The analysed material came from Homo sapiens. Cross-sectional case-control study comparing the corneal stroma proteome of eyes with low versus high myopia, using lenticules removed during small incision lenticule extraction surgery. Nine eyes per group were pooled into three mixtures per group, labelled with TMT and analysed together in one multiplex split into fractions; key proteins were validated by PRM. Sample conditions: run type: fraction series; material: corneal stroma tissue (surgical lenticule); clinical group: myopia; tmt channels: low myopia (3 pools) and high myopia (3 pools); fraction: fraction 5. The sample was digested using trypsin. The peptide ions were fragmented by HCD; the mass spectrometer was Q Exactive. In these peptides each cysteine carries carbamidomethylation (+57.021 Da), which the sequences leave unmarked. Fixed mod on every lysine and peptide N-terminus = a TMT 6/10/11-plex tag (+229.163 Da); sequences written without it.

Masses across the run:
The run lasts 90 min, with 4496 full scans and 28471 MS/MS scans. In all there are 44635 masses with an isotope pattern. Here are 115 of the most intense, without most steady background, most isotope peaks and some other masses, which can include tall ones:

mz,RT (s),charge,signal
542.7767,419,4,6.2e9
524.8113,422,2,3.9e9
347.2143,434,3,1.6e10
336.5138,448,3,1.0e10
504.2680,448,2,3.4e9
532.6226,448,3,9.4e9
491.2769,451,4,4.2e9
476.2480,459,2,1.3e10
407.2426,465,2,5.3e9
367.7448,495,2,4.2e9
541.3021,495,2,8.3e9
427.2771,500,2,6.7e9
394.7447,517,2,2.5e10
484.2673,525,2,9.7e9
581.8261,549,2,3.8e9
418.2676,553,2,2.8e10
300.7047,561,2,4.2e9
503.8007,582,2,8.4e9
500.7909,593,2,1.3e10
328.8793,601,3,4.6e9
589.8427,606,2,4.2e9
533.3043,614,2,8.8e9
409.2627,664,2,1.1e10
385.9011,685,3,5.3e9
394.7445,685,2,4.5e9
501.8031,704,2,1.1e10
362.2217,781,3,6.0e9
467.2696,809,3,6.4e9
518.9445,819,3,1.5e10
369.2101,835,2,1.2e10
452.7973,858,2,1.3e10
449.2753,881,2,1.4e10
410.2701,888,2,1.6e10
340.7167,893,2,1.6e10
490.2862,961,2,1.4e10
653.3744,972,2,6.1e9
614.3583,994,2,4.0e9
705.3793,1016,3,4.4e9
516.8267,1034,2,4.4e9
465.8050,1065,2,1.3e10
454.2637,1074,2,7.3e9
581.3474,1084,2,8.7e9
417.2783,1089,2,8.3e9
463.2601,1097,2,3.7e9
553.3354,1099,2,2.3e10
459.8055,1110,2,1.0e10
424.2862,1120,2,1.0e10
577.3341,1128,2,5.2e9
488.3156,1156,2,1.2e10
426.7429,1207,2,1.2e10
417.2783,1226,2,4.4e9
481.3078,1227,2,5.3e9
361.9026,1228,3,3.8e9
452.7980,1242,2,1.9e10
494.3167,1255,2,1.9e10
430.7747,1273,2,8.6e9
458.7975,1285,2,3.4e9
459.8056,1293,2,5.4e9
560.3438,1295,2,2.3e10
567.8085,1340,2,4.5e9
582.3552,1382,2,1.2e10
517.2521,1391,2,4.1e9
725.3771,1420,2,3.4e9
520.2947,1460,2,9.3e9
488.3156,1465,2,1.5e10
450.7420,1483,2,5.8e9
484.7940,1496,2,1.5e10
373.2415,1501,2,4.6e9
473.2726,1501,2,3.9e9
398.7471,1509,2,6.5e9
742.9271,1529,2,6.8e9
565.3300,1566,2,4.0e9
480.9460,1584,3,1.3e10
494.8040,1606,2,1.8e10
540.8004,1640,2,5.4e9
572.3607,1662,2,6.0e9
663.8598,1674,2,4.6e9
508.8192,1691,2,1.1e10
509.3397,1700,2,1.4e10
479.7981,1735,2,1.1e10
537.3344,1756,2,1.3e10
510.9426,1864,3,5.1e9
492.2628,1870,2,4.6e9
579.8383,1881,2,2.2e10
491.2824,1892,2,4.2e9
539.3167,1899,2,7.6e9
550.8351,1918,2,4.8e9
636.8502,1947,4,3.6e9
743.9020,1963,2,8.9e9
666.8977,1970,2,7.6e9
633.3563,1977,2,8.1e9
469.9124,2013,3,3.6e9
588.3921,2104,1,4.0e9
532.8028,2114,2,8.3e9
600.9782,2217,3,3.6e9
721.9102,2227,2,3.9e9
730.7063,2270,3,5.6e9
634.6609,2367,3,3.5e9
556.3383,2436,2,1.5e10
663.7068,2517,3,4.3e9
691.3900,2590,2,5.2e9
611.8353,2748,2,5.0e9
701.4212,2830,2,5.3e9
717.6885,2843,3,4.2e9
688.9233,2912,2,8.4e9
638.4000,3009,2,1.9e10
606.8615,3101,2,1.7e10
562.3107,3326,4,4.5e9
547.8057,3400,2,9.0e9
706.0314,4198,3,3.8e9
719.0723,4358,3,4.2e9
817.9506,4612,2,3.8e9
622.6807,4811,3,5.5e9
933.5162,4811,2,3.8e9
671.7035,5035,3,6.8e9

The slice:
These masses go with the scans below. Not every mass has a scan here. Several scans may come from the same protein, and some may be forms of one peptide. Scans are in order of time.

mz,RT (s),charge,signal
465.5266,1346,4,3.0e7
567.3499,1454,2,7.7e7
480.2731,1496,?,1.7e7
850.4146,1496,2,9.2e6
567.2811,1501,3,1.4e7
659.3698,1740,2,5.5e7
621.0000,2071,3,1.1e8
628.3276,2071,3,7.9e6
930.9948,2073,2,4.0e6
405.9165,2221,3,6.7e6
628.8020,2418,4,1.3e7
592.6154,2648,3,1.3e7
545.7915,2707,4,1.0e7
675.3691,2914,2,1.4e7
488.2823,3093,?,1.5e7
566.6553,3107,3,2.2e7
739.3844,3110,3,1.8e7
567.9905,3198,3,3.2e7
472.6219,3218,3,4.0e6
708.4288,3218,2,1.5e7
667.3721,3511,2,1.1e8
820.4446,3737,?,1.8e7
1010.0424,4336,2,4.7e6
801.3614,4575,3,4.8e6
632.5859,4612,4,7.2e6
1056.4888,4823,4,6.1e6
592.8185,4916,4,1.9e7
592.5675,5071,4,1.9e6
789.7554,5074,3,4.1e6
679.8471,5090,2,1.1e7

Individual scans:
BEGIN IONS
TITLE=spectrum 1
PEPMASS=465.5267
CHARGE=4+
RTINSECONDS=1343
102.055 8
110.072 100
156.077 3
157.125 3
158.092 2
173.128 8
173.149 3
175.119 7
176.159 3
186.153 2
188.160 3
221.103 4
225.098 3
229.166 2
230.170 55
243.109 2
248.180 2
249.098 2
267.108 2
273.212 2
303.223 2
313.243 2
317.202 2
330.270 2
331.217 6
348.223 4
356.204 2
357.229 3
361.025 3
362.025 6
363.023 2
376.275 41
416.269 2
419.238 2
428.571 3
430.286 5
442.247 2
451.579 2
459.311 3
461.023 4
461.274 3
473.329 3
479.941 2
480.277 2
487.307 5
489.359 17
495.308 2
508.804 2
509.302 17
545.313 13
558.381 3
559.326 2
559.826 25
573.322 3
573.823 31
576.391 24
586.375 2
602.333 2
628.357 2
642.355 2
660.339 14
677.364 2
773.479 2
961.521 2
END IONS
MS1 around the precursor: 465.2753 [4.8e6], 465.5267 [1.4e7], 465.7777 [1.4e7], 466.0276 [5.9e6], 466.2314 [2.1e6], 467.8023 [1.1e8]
Labelled peaks: 102.06: imm E; 110.07: imm H; 225.10: internal HS; 230.17: whole tag; 249.10: internal EH-H2O; 267.11: internal EH; 303.22: a1+; 331.22: b1+; 348.22: y4-H2O++; 357.23: y4++; 376.28: y1+; 428.57: b7+++; 430.29: b2+; 459.31: internal KE-CO; 461.02: prec-H2O++++; 461.27: prec-NH3++++; 487.31: internal KE; 489.36: y2+; 509.30: b5++; 545.31: b3+; 558.38: y3-H2O+; 573.82: b6++; 576.39: y3+; 602.33: internal DKE; 642.36: b7++; 660.34: b4+
Sequences that fit: {"TVDDKEHSIK": "secure"}

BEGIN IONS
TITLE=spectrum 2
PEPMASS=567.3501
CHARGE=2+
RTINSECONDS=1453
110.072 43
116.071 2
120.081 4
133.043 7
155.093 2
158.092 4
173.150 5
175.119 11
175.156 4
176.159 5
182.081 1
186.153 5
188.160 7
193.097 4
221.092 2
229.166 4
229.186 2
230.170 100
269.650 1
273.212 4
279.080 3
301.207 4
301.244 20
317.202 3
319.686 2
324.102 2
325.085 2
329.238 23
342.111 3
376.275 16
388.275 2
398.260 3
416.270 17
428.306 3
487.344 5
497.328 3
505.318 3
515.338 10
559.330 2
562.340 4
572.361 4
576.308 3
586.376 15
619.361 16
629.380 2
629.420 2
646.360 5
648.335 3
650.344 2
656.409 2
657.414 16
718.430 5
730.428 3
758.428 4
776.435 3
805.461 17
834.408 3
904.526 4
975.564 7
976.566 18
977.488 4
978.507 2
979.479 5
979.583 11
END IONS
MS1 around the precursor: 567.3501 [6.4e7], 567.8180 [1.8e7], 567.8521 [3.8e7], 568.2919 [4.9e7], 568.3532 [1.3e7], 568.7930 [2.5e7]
Labelled peaks: 230.17: whole tag; 301.24: a1+; 329.24: b1+; 376.28: y1+; 388.28: a2+; 398.26: b2-H2O+; 416.27: b2+; 487.34: a3+; 497.33: b3-H2O+; 505.32: y2+; 515.34: b3+; 562.34: y3+; 572.36: b4+; 619.36: y4+; 629.38: b5+; 718.43: y5+; 730.43: a6+; 758.43: b6+; 805.46: y6+
Sequences that fit: {"VSVGGEK": "secure"}

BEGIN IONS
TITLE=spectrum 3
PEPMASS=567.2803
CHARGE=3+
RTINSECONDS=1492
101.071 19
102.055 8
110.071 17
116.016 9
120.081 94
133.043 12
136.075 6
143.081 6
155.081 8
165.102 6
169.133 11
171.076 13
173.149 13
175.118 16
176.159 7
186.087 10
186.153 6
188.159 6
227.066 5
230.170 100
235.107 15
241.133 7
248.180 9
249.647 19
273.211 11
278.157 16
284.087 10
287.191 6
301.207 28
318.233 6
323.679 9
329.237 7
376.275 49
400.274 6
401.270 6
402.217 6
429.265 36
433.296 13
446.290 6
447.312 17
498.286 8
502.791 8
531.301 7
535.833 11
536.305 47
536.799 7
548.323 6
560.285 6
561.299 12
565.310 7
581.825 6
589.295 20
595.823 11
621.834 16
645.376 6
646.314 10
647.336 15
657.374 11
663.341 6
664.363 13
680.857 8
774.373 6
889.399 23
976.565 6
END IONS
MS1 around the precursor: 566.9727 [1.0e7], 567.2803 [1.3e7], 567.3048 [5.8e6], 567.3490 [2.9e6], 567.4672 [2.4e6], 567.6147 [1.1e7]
Labelled peaks: 101.07: imm Q; 120.08: imm F; 133.04: imm C(cam); 230.17: whole tag; 273.21: a1+; 301.21: b1+; 376.28: y1+; 401.27: a2+; 429.27: b2+; 536.31: y2+; 561.30: a3+; 589.30: b3+; 646.31: b4+; 647.34: y3-NH3+; 664.36: y3+; 774.37: b5+; 889.40: b6+
Sequences that fit: {"AQCGQDFQCK": "secure"}

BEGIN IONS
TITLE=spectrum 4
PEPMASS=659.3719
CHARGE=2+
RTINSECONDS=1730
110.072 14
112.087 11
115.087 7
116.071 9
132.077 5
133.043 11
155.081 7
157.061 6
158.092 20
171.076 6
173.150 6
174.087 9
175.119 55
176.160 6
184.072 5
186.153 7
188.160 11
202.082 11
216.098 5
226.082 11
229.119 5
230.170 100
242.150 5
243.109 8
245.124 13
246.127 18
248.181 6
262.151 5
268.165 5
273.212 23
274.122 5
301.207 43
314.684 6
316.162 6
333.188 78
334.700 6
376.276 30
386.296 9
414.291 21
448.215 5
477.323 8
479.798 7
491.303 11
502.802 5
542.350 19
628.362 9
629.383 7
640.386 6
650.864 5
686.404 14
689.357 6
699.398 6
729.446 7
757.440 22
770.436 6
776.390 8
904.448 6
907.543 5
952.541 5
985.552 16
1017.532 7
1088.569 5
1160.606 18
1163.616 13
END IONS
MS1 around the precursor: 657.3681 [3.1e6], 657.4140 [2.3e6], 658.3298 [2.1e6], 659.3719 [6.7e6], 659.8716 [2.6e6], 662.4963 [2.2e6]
Labelled peaks: 112.09: imm R-NH3; 158.09: y1-NH3+; 175.12: y1+; 216.10: internal QS; 229.12: internal LD; 230.17: whole tag; 242.15: internal LQ; 245.12: y2-NH3+; 262.15: y2+; 273.21: a1+; 301.21: b1+; 316.16: y3-NH3+; 333.19: y3+; 386.30: a2+; 414.29: b2+; 448.22: y4+; 542.35: b3+; 629.38: b4+; 686.40: b5+; 689.36: y7+; 729.45: a6+; 757.44: b6+; 776.39: y8+; 904.45: y9+; 985.55: b8+; 1017.53: y10+
Sequences that fit: {"ALQSGALDASR": "secure"}

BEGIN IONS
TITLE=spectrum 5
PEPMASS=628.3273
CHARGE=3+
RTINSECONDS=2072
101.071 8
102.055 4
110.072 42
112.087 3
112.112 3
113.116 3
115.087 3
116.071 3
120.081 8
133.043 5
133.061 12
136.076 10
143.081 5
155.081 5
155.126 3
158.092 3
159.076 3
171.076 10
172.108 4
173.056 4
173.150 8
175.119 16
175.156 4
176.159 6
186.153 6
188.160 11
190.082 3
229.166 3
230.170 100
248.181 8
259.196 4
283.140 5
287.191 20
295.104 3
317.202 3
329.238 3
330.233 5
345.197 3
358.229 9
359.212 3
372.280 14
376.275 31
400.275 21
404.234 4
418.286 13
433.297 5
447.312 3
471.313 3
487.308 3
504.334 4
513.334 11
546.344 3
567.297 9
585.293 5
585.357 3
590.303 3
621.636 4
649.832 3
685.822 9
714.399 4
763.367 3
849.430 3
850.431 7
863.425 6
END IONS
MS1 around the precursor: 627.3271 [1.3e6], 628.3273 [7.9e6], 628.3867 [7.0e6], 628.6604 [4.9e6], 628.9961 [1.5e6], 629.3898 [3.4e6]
Labelled peaks: 101.07: imm Q; 102.06: imm E; 110.07: imm H; 136.08: imm Y; 230.17: whole tag; 330.23: a1+; 358.23: b1+; 376.28: y1+; 471.31: b2+; 513.33: y2+; 585.29: y7++; 585.36: b3+; 714.40: b4+
Sequences that fit: {"QLNEINYEDHK + a sodium ion in place of a proton (+21.982 Da) (site open)": "probable"}

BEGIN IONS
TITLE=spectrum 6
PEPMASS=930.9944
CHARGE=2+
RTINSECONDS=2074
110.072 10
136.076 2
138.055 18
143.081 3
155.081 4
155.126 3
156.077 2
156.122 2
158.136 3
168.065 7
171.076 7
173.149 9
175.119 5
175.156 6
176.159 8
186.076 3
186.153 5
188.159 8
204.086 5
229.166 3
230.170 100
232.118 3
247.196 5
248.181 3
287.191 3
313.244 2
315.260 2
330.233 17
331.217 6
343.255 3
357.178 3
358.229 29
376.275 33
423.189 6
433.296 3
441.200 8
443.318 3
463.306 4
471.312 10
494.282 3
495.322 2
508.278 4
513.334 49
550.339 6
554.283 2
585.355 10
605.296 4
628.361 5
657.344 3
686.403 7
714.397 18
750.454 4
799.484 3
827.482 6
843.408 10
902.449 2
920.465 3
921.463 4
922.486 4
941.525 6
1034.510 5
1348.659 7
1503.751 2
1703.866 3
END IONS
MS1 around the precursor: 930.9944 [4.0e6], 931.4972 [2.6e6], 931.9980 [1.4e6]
Relative to scan 5, this peptide measures about 21.99 Da lighter. Shared peaks include that scan's b1+, b2+, b3+, b4+, y1+ and y2+.
Labelled peaks: 110.07: imm H; 136.08: imm Y; 230.17: whole tag; 330.23: a1+; 357.18: internal LNE; 358.23: b1+; 376.28: y1+; 443.32: a2+; 471.31: b2+; 495.32: y2-H2O+; 513.33: y2+; 585.36: b3+; 628.36: y3+; 686.40: a4+; 714.40: b4+; 799.48: a5+; 827.48: b5+; 902.45: y5-H2O+; 920.47: y5+; 921.46: y5+ 13C; 922.49: prec-NH3++; 941.53: b6+; 1034.51: y6+; 1348.66: b9+; 1503.75: y10+
Sequences that fit: {"QLNEINYEDHK": "secure"}

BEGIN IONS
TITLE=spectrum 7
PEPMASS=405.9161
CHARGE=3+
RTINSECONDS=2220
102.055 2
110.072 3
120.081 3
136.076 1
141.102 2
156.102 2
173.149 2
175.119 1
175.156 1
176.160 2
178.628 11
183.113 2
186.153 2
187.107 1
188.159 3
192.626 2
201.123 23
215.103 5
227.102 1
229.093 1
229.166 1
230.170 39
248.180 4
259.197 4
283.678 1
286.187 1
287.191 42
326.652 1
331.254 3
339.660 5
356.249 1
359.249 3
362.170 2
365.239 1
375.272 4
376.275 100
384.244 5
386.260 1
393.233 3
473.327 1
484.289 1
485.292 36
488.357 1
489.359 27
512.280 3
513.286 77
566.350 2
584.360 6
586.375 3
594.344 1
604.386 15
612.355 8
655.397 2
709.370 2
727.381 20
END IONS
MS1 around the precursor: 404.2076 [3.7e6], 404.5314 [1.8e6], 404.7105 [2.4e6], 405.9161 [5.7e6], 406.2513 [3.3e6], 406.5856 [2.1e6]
Labelled peaks: 102.06: imm E; 187.11: internal VD-CO; 215.10: internal VD; 227.10: internal PE; 230.17: whole tag; 259.20: a1+; 287.19: b1+; 356.25: a2+; 359.25: y1-NH3+; 376.28: y1+; 384.24: b2+; 485.29: a3+; 489.36: y2+; 513.29: b3+; 584.36: a4+; 586.38: y3-H2O+; 594.34: b4-H2O+; 604.39: y3+; 612.36: b4+; 709.37: b5-H2O+; 727.38: b5+
Sequences that fit: {"GPEVDIK": "uncertain", "GPEVDLK": "uncertain"}
Leucine and isoleucine cannot be told apart here.

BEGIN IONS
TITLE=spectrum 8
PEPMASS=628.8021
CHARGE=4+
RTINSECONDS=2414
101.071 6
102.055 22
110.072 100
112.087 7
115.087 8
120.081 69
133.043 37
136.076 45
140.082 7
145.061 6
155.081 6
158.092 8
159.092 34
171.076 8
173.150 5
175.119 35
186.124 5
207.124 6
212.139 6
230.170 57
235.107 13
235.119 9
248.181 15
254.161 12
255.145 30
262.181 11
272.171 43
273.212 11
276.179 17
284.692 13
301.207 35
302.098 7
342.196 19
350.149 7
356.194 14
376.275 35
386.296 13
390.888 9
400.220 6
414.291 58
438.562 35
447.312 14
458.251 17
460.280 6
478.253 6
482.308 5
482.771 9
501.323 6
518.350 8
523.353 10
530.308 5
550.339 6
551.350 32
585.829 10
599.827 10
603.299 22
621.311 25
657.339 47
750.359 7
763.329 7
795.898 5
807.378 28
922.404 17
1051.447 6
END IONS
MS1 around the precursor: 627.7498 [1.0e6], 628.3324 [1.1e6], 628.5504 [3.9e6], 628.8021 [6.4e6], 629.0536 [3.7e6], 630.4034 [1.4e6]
Labelled peaks: 102.06: imm E; 110.07: imm H; 112.09: imm R-NH3; 120.08: imm F; 133.04: imm C(cam); 136.08: imm Y; 158.09: y1-NH3+; 159.09: imm W; 175.12: y1+; 207.12: internal PH-CO; 230.17: whole tag; 235.12: internal PH; 254.16: y2-H2O+; 255.15: y2-NH3+; 272.17: y2+; 273.21: a1+; 276.18: b3++; 301.21: b1+; 302.10: internal EN(+0.98)G; 350.15: internal YW; 356.19: b4++; 386.30: a2+; 400.22: b8+++; 414.29: b2+; 438.56: b9+++; 458.25: y3+; 482.77: b6++; 523.35: a3+; 551.35: b3+; 599.83: b8++; 603.30: y4-H2O+; 621.31: y4+; 657.34: b9++; 750.36: y5+; 807.38: y6+; 922.40: y7+; 1051.45: y8+
Sequences that fit: {"AIHCPRPHDFEN(+0.98)GEYWPR as its M+1 isotope": "probable"}

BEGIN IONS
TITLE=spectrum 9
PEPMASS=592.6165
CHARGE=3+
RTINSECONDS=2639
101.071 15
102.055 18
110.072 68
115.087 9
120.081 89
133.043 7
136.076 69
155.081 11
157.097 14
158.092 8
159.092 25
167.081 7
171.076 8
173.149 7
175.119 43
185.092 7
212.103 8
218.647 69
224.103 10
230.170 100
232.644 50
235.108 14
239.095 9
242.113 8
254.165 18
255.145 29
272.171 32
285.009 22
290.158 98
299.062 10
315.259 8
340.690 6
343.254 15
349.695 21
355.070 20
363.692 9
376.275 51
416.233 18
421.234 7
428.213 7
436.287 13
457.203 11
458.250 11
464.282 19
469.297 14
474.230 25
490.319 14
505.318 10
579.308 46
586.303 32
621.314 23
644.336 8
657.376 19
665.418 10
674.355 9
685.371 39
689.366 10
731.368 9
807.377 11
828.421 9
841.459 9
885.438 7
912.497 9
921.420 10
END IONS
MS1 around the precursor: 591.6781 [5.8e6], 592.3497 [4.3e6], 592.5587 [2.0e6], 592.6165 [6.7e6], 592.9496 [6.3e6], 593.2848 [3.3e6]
Labelled peaks: 102.06: imm E; 110.07: imm H; 120.08: imm F; 136.08: imm Y; 158.09: y1-NH3+; 159.09: imm W; 175.12: y1+; 230.17: whole tag; 232.64: b2++; 255.15: y2-NH3+; 272.17: y2+; 290.16: b3++; 363.69: b4++; 428.21: b5++; 436.29: a2+; 458.25: y3+; 464.28: b2+; 579.31: b3+; 621.31: y4+; 807.38: y6+; 921.42: y7+
Sequences that fit: {"PHDFENGEYWPR": "secure"}

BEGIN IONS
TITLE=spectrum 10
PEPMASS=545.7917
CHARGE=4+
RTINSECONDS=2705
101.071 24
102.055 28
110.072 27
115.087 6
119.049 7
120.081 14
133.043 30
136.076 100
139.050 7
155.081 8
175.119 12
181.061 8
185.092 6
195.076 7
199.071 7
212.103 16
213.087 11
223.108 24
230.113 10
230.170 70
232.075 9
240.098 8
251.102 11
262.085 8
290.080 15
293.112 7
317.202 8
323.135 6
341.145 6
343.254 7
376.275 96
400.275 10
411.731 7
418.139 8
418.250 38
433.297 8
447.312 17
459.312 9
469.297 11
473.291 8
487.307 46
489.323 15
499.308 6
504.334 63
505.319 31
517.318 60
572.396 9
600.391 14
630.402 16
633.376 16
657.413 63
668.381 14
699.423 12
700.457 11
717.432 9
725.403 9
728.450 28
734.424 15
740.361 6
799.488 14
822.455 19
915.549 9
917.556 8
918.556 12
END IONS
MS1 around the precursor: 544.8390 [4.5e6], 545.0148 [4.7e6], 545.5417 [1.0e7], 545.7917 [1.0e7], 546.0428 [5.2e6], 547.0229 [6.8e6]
Labelled peaks: 101.07: imm Q; 102.06: imm E; 133.04: imm C(cam); 230.17: whole tag; 343.25: b1+; 376.28: y1+; 400.28: b2+; 418.14: internal CEQ; 447.31: y2+; 459.31: a3+; 469.30: b3-H2O+; 487.31: b3+; 504.33: y3+; 572.40: a4+; 600.39: b4+; 633.38: y4+; 657.41: b5+; 700.46: a6+; 728.45: b6+; 734.42: y5+; 799.49: b7+
Sequences that fit: {"LGSLGAACEQTQTEGAK as its M+1 isotope": "secure"}

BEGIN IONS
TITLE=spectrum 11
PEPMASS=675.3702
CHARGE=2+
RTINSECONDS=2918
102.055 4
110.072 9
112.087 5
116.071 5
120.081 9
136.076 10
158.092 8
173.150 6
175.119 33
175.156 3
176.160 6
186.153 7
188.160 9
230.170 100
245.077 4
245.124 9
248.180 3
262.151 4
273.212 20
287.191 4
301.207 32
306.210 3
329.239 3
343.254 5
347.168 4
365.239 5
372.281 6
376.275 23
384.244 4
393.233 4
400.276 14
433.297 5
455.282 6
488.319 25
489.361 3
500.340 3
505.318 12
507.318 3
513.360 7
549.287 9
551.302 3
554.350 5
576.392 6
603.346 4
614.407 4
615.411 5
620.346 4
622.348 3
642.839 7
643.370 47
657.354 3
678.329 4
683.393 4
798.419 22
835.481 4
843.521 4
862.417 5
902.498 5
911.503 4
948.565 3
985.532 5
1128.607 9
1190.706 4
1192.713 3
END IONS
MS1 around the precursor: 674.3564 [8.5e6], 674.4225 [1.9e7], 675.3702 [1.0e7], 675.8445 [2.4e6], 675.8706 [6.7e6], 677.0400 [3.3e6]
Labelled peaks: 102.06: imm E; 112.09: imm R-NH3; 158.09: y1-NH3+; 175.12: y1+; 230.17: whole tag; 245.12: y2-NH3+; 262.15: y2+; 273.21: a1+; 301.21: b1+; 384.24: b2-CH4SO+; 455.28: b3-CH4SO+; 488.32: y4+; 554.35: b4-CH4SO+; 603.35: y5+; 643.37: prec-CH4SO++; 683.39: b5-CH4SO+; 798.42: b6-CH4SO+; 862.42: b6+; 902.50: y8+; 911.50: b7-CH4SO+; 985.53: y9-CH4SO+
Sequences that fit: {"AM(+15.99)AVEDIISR": "secure"}

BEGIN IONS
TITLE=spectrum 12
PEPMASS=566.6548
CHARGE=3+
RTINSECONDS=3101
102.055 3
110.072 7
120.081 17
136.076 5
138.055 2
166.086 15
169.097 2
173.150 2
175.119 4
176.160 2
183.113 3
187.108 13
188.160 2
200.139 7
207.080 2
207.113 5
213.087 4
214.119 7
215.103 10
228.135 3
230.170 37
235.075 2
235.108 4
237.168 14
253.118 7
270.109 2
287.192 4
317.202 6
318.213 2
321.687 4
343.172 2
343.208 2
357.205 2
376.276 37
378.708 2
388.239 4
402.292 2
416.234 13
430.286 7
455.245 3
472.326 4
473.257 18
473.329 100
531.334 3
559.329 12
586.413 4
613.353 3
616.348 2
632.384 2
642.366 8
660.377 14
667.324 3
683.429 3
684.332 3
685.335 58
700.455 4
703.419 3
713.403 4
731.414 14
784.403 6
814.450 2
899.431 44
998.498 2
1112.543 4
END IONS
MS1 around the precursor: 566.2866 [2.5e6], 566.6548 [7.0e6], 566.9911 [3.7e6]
Labelled peaks: 102.06: imm E; 187.11: internal DV-CO; 200.14: internal NL-CO; 213.09: internal PD; 214.12: internal VN; 215.10: internal DV; 228.14: internal NL; 230.17: whole tag; 237.17: y2++; 270.11: internal GPD; 287.19: b1+; 376.28: y1+; 388.24: a2+; 416.23: b2+; 455.25: b3-H2O+; 473.26: b3+; 473.33: y2+; 586.41: y3+; 613.35: y9++; 667.32: b5-H2O+; 683.43: y4-NH3+; 685.34: b5+; 700.46: y4+; 784.40: b6+; 899.43: b7+; 998.50: b8+; 1112.54: b9+
Sequences that fit: {"GEGPDVDVNLPK": "secure"}

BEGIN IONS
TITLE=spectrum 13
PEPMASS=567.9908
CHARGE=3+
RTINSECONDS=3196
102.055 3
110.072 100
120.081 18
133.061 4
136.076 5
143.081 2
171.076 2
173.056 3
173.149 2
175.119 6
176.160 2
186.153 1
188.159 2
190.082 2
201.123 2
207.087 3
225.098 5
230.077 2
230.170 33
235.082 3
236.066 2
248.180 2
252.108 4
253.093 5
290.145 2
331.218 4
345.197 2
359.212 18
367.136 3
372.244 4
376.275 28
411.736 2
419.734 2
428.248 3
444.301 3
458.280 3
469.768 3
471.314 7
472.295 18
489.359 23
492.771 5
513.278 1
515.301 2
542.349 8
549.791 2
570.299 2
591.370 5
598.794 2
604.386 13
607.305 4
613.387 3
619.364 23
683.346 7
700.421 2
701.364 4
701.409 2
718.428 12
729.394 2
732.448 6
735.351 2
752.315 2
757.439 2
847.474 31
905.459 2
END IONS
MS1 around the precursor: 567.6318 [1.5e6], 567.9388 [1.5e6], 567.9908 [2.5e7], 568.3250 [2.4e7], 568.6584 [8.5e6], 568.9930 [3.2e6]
Labelled peaks: 102.06: imm E; 110.07: imm H; 120.08: imm F; 225.10: internal DH-CO; 230.08: internal ND; 230.17: whole tag; 252.11: internal HN; 253.09: internal DH; 331.22: a1+; 359.21: b1+; 367.14: internal DHN; 376.28: y1+; 419.73: y5-NH3++; 428.25: y5++; 444.30: a2+; 472.30: b2+; 489.36: y2+; 492.77: b6++; 549.79: b7++; 591.37: a3+; 598.79: b8-NH3++; 604.39: y3+; 607.31: b8++; 619.36: b3+; 700.42: y4-H2O+; 701.41: y4-NH3+; 718.43: y4+; 732.45: b4+; 847.47: b5+
Sequences that fit: {"ELFLDHNDLK": "secure"}

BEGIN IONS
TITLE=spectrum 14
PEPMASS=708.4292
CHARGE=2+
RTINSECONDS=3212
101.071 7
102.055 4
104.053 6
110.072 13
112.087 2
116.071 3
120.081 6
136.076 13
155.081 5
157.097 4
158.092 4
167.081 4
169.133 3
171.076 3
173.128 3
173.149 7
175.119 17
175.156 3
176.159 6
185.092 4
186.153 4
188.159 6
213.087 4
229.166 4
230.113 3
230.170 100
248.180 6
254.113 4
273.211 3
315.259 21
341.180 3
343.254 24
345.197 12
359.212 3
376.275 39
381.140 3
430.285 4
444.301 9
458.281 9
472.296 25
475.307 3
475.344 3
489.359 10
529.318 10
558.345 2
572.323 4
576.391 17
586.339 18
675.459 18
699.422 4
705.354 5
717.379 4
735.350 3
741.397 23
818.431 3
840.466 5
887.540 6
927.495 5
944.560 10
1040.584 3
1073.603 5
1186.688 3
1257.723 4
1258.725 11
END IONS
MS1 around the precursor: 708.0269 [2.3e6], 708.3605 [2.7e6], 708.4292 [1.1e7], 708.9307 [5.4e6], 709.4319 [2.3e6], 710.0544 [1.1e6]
Labelled peaks: 102.06: imm E; 155.08: internal GP; 185.09: internal PD-CO; 213.09: internal PD; 230.17: whole tag; 315.26: a1+; 343.25: b1+; 376.28: y1+; 444.30: a2+; 472.30: b2+; 489.36: y2+; 529.32: b3+; 576.39: y3+; 675.46: y4+; 699.42: prec-H2O++; 741.40: b5+; 840.47: b6+; 887.54: y6+; 927.50: b7+; 944.56: y7+; 1040.58: b8+; 1073.60: y8+
Sequences that fit: {"LEGPDVSLK": "secure"}

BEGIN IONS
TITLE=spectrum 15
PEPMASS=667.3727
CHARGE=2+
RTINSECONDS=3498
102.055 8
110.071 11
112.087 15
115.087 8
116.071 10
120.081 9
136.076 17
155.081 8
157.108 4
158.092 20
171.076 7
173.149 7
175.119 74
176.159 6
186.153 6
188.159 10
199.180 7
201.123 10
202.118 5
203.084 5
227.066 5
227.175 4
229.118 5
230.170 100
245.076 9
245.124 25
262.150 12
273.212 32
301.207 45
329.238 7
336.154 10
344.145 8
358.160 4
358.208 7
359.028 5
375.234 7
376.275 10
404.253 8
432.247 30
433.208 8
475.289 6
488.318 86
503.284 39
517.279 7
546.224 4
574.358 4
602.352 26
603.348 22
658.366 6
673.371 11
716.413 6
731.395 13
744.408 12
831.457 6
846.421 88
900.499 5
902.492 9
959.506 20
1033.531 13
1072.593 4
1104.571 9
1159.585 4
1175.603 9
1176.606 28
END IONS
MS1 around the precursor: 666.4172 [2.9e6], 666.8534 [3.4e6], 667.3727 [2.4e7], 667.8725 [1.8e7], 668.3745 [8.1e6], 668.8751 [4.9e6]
Against scan 11, this peptide measures about 15.99 Da lighter. The peaks in common include that scan's b1+, y1+, y2+, y4+, y5+ and y8+. Shifted by that mass: scan 11's b6+ to 846.42.
Labelled peaks: 102.06: imm E; 112.09: imm R-NH3; 157.11: y1-H2O+; 158.09: y1-NH3+; 175.12: y1+; 199.18: internal II-CO; 201.12: internal IS; 203.08: internal MA; 227.07: internal ED-H2O; 227.18: internal II; 229.12: internal VE; 230.17: whole tag; 245.08: internal ED; 245.12: y2-NH3+; 262.15: y2+; 273.21: a1+; 301.21: b1+; 344.15: internal VED; 358.16: internal EDI; 358.21: y3-NH3+; 375.23: y3+; 404.25: a2+; 432.25: b2+; 475.29: a3+; 488.32: y4+; 503.28: b3+; 574.36: a4+; 602.35: b4+; 603.35: y5+; 658.37: prec-H2O++; 731.40: b5+; 831.46: y7+; 846.42: b6+; 902.49: y8+; 959.51: b7+; 1033.53: y9+; 1072.59: b8+
Sequences that fit: {"AMAVEDIISR": "secure"}

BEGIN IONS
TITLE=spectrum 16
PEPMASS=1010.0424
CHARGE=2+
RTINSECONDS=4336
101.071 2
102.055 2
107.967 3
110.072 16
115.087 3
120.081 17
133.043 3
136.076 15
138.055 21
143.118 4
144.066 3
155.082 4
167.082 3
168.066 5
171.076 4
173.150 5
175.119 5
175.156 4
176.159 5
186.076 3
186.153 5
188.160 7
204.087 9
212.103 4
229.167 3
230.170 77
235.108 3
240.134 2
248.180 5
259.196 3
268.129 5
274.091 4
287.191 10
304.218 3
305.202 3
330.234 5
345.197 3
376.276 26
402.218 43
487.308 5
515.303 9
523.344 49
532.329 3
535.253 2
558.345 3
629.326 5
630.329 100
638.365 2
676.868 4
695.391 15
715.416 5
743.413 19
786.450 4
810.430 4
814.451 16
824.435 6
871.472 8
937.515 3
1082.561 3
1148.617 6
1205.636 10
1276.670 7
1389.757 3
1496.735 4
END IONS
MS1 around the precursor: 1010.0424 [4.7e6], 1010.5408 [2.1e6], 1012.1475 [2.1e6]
Labelled peaks: 102.06: imm E; 120.08: imm F; 155.08: internal GP; 212.10: internal PN; 230.17: whole tag; 259.20: a1+; 287.19: b1+; 376.28: y1+; 402.22: b2+; 487.31: a3+; 515.30: b3+; 523.34: y2+; 630.33: b4+; 638.37: y3+; 695.39: y4+; 715.42: a5+; 743.41: b5+; 786.45: a6+; 814.45: b6+; 824.44: y5+; 871.47: b7+; 937.52: y6+; 1082.56: b9+; 1148.62: y8+; 1205.64: y9+; 1276.67: y10+; 1389.76: y11+; 1496.74: b13+
Sequences that fit: {"GDLDIAGPNLEGDFK": "secure"}

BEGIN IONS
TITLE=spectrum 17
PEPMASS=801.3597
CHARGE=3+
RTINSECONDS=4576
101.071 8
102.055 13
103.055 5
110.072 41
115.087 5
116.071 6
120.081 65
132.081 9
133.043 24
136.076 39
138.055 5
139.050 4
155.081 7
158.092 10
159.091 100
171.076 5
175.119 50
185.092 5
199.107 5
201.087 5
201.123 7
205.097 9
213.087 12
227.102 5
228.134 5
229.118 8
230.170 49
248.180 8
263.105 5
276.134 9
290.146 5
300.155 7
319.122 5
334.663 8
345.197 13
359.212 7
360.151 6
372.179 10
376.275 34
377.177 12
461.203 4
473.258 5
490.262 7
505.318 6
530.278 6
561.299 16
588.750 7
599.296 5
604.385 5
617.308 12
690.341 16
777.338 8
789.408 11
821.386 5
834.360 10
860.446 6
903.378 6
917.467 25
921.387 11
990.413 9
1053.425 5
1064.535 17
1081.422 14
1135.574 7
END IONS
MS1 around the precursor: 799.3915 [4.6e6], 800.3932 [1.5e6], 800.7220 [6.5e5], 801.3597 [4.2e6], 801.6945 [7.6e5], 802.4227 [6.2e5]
Labelled peaks: 101.07: imm Q; 102.06: imm E; 120.08: imm F; 133.04: imm C(cam); 158.09: y1-NH3+; 159.09: imm W; 175.12: y1+; 201.09: internal EA; 201.12: internal IS; 205.10: internal FG; 228.13: internal GAV; 229.12: internal VE; 230.17: whole tag; 276.13: internal AFG; 290.15: y2+; 300.16: internal AVE; 345.20: b1+; 360.15: y3-NH3+; 377.18: y3+; 473.26: b2+; 490.26: y4+; 530.28: b3+; 561.30: y5+; 599.30: b4-H2O+; 617.31: b4+; 690.34: y6+; 777.34: b5+; 789.41: y7+; 834.36: b6+; 860.45: y8+; 903.38: b7-H2O+; 917.47: y9+; 921.39: b7+; 1053.43: a8+; 1064.54: y10+; 1081.42: b8+; 1135.57: y11+
Sequences that fit: {"DQGSCGSCWAFGAVEAISDR": "secure"}

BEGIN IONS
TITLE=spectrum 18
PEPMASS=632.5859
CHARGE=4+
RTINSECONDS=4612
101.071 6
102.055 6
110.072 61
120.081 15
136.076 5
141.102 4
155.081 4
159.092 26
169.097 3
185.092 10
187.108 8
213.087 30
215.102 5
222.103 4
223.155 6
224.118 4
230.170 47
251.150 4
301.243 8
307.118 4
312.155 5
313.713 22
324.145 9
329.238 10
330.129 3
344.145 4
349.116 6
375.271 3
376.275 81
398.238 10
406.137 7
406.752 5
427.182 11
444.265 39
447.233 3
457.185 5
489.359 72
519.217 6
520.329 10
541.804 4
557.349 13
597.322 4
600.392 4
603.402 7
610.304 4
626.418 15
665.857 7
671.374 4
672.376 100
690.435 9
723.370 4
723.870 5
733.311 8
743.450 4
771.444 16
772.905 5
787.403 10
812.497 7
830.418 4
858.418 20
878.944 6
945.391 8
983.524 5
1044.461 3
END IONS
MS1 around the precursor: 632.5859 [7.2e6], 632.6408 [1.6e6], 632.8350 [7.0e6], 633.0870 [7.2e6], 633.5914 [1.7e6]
Labelled peaks: 101.07: imm Q; 110.07: imm H; 155.08: internal GP; 159.09: imm W; 185.09: internal PD-CO; 187.11: internal DV-CO; 213.09: internal PD; 215.10: internal DV; 223.16: internal HL-CO; 230.17: whole tag; 251.15: internal HL; 301.24: a1+; 312.16: internal DVP; 313.71: y3++; 324.15: internal WH; 329.24: b1+; 344.15: internal DID; 376.28: y1+; 398.24: y4-NH3++; 406.75: y4++; 427.18: internal DVPD; 444.27: b2+; 489.36: y2+; 557.35: b3+; 626.42: y3+; 672.38: b4+; 723.37: y10++; 723.87: y10++ 13C; 743.45: a5+; 771.44: b5+; 772.91: y11++; 812.50: y4+; 830.42: y12++; 878.94: y13++; 983.52: b7+
Sequences that fit: {"VDIDVPDVDVQGPDWHLK with a sodium ion in place of a proton (+21.982 Da) (unlocalised)": "probable"}

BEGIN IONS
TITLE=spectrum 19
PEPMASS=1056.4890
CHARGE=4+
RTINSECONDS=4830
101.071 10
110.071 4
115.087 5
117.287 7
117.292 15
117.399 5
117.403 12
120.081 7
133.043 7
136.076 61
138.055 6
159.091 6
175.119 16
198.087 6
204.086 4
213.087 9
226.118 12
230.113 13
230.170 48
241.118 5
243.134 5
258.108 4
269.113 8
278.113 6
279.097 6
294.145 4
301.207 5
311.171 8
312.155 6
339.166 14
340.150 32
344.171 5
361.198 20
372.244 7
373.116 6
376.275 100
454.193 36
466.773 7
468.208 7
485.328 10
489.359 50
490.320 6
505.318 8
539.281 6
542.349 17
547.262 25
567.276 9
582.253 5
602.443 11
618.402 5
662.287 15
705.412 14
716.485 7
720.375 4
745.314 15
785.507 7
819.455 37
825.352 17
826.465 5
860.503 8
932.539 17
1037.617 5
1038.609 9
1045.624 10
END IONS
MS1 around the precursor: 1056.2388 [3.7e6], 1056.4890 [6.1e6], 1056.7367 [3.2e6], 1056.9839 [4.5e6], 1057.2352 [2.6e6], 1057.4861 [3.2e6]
Labelled peaks: 101.07: imm Q; 133.04: imm C(cam); 136.08: imm Y; 159.09: imm W; 175.12: y1+; 230.17: whole tag; 278.11: internal YGG; 301.21: b1+; 344.17: y2-NH3+; 361.20: y2+; 372.24: b2+; 485.33: b3+; 542.35: b4+; 547.26: y4+; 662.29: y5+; 705.41: b5+; 819.46: b6+; 825.35: y6+; 932.54: b7+; 1045.62: b8+
Sequences that fit: {"AALGYNILTQEDAQSVYDASYYGGQCETVYN(+0.98)GEWR as its M+1 isotope": "probable"}

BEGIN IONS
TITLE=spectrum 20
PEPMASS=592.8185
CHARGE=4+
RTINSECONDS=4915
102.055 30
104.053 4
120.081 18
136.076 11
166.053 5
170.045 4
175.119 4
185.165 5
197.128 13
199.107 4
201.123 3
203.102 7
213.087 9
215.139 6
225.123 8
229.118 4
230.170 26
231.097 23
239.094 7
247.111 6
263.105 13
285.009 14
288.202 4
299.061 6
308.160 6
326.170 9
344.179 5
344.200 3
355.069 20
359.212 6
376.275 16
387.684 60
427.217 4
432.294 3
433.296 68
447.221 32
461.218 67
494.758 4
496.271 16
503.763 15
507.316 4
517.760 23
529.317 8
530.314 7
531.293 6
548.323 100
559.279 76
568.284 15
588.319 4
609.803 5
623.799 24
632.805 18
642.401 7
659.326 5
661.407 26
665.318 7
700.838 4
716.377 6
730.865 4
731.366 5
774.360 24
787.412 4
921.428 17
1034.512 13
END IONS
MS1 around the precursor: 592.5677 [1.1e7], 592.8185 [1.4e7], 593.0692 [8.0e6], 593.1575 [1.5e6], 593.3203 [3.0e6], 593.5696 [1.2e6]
Labelled peaks: 102.06: imm E; 120.08: imm F; 136.08: imm Y; 197.13: internal LT-H2O; 201.12: internal EV-CO; 203.10: internal TE-CO; 213.09: internal TE-H2O; 215.14: internal LT; 229.12: internal EV; 230.17: whole tag; 231.10: internal TE; 326.17: internal LTE-H2O; 344.18: internal LTE; 359.21: b1+; 376.28: y1+; 387.68: b4++; 433.30: y2+; 461.22: b5++; 496.27: b2+; 517.76: b6++; 530.31: y3-H2O+; 531.29: y3-NH3+; 548.32: y3+; 559.28: b7-H2O++; 568.28: b7++; 623.80: b8-H2O++; 632.81: b8++; 661.41: y4+; 730.87: b10-H2O++; 731.37: b10-H2O++ 13C; 774.36: b4+; 921.43: b5+; 1034.51: b6+
Sequences that fit: {"EHYDFLTELTEVLN(+0.98)GK as its M+1 isotope": "probable"}

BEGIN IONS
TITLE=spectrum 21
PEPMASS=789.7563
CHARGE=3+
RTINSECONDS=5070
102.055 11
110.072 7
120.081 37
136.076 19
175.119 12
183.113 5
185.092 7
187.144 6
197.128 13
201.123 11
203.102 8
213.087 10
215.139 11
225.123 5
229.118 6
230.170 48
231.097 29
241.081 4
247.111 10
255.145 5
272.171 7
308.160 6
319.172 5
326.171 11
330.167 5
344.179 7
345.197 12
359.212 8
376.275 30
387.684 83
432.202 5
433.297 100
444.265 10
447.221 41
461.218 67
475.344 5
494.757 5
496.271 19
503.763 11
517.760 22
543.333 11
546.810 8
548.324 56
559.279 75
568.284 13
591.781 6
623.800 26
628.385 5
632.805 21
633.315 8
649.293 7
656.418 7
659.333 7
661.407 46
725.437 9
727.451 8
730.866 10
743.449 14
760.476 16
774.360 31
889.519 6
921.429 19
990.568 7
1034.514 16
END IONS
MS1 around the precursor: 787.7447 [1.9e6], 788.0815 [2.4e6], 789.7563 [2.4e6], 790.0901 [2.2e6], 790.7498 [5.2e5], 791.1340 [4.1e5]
Labelled peaks: 102.06: imm E; 110.07: imm H; 120.08: imm F; 136.08: imm Y; 187.14: internal LT-CO; 197.13: internal LT-H2O; 201.12: internal EV-CO; 203.10: internal TE-CO; 213.09: internal TE-H2O; 215.14: internal LT; 229.12: internal EV; 230.17: whole tag; 231.10: internal TE; 326.17: internal LTE-H2O; 330.17: b3++; 344.18: internal LTE; 359.21: b1+; 376.28: y1+; 387.68: b4++; 433.30: y2+; 461.22: b5++; 496.27: b2+; 517.76: b6++; 548.32: y3+; 559.28: b7-H2O++; 568.28: b7++; 623.80: b8-H2O++; 632.81: b8++; 659.33: b3+; 661.41: y4+; 730.87: b10-H2O++; 743.45: y5-NH3+; 760.48: y5+; 774.36: b4+; 889.52: y6+; 921.43: b5+; 990.57: y7+; 1034.51: b6+
Sequences that fit: {"EHYDFLTELTEVLN(+0.98)GK": "secure"}

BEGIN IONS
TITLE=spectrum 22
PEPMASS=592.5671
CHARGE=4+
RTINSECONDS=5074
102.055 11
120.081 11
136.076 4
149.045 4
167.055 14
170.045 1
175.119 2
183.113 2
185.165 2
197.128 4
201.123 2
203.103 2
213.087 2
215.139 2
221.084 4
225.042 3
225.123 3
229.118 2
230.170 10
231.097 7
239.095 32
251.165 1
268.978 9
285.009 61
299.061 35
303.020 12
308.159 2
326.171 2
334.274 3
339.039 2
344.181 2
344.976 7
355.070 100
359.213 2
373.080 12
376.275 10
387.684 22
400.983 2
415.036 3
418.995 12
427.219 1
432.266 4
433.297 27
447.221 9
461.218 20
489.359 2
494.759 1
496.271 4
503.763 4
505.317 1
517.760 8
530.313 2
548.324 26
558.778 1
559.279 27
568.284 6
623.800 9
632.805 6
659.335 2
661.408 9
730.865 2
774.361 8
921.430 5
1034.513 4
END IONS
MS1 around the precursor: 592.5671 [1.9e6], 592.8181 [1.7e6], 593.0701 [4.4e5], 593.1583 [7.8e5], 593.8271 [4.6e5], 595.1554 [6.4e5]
The same neutral mass as scan 21, in a different charge state and at about the same time. Recurring here: scan 21's b6+, b6++, b7++, b8++, y1+, y2+, y3+ and y4+.
Labelled peaks: 102.06: imm E; 120.08: imm F; 136.08: imm Y; 230.17: whole tag; 326.17: internal LTE-H2O; 344.18: internal LTE; 359.21: b1+; 376.28: y1+; 387.68: b4++; 433.30: y2+; 461.22: b5++; 496.27: b2+; 517.76: b6++; 530.31: y3-H2O+; 548.32: y3+; 559.28: b7-H2O++; 568.28: b7++; 623.80: b8-H2O++; 632.81: b8++; 659.34: b3+; 661.41: y4+; 730.87: b10-H2O++; 774.36: b4+; 921.43: b5+; 1034.51: b6+
Sequences that fit: {"EHYDFLTELTEVLN(+0.98)GK": "secure"}

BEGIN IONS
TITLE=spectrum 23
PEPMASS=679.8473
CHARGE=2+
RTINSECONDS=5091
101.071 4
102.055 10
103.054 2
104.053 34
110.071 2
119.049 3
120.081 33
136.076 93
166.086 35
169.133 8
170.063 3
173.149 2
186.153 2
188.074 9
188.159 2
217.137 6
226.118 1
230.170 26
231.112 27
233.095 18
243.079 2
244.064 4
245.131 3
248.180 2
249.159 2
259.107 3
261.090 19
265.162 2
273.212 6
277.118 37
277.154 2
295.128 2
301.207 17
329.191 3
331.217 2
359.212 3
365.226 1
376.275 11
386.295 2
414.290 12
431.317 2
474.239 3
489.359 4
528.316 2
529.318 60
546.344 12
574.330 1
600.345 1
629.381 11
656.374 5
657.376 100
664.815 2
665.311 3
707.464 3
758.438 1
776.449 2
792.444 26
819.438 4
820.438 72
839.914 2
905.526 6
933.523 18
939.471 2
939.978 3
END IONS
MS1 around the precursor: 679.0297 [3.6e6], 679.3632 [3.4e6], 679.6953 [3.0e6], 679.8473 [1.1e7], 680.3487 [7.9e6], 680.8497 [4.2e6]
Labelled peaks: 101.07: imm Q; 102.06: imm E; 104.05: imm M; 120.08: imm F; 136.08: imm Y; 166.09: y1+; 217.14: internal LM-CO; 230.17: whole tag; 233.10: internal ME-CO; 243.08: internal ME-H2O; 245.13: internal LM; 249.16: internal YL-CO; 261.09: internal ME; 273.21: a1+; 277.12: y2-H2O+; 277.15: internal YL; 295.13: y2+; 301.21: b1+; 386.30: a2+; 414.29: b2+; 529.32: b3+; 629.38: a4+; 657.38: b4+; 792.44: a5+; 820.44: b5+; 905.53: a6+; 933.52: b6+
Sequences that fit: {"ALDQYLMEF": "secure"}

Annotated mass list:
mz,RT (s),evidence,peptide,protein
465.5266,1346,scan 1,TVDDKEHSIK,CFB
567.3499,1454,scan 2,VSVGGEK,CFB
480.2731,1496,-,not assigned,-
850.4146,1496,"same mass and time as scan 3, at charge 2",AQCGQDFQCK,C8A
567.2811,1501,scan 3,AQCGQDFQCK,C8A
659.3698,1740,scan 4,ALQSGALDASR,STEAP4
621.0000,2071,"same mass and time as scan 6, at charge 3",QLNEINYEDHK,CFB
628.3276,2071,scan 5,QLNEINYEDHK with a sodium ion in place of a proton (+21.982 Da) (unlocalised),CFB
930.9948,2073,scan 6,QLNEINYEDHK,CFB
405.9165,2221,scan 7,GPEVDIK (I or L uncertain),AHNAK
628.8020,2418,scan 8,AIHCPRPHDFEN(+0.98)GEYWPR as its M+1 isotope,CFB
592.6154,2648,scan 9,PHDFENGEYWPR,CFB
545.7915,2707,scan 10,LGSLGAACEQTQTEGAK as its M+1 isotope,C8A
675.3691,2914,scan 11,AM(+15.99)AVEDIISR,C8A
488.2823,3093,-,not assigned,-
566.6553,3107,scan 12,GEGPDVDVNLPK,AHNAK
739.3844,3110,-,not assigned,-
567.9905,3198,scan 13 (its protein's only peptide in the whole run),ELFLDHNDLK,ECM2 (rests on one peptide)
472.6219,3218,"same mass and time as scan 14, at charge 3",LEGPDVSLK,AHNAK
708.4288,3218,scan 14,LEGPDVSLK,AHNAK
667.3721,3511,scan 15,AMAVEDIISR,C8A
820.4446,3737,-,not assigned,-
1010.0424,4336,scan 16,GDLDIAGPNLEGDFK,AHNAK
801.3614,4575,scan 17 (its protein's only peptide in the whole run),DQGSCGSCWAFGAVEAISDR,CTSB (rests on one peptide)
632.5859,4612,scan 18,VDIDVPDVDVQGPDWHLK + a sodium ion in place of a proton (+21.982 Da) (site open),AHNAK
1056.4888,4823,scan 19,AALGYNILTQEDAQSVYDASYYGGQCETVYN(+0.98)GEWR as its M+1 isotope,C8A
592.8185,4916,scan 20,EHYDFLTELTEVLN(+0.98)GK as its M+1 isotope,STEAP4
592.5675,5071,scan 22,EHYDFLTELTEVLN(+0.98)GK,STEAP4
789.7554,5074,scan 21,EHYDFLTELTEVLN(+0.98)GK,STEAP4
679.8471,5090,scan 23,ALDQYLMEF,C8A

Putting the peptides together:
- Scans 1, 2, 5, 6, 8 and 9: 5 peptides of Complement factor B (CFB, P00751). These scans cover residues 100-117, 338-348 and 529-545 of its 764 residues.
- Scans 3, 10, 11, 15, 19 and 23: 5 peptides of Complement component C8 alpha chain (C8A, P07357). These scans cover residues 94-103, 152-186, 413-422, 486-494 and 521-537 of its 584 residues.
- Scans 4, 20, 21 and 22: 2 peptides of Metalloreductase STEAP4 (STEAP4, Q687X5). These scans cover residues 84-99 and 141-151 of its 459 residues.
- Scans 7, 12, 14, 16 and 18: 5 peptides of Neuroblast differentiation-associated protein AHNAK (AHNAK, Q09666). These scans cover residues 2610-2616, 2781-2792, 3431-3445, 4170-4187 and 5273-5281 of its 5890 residues.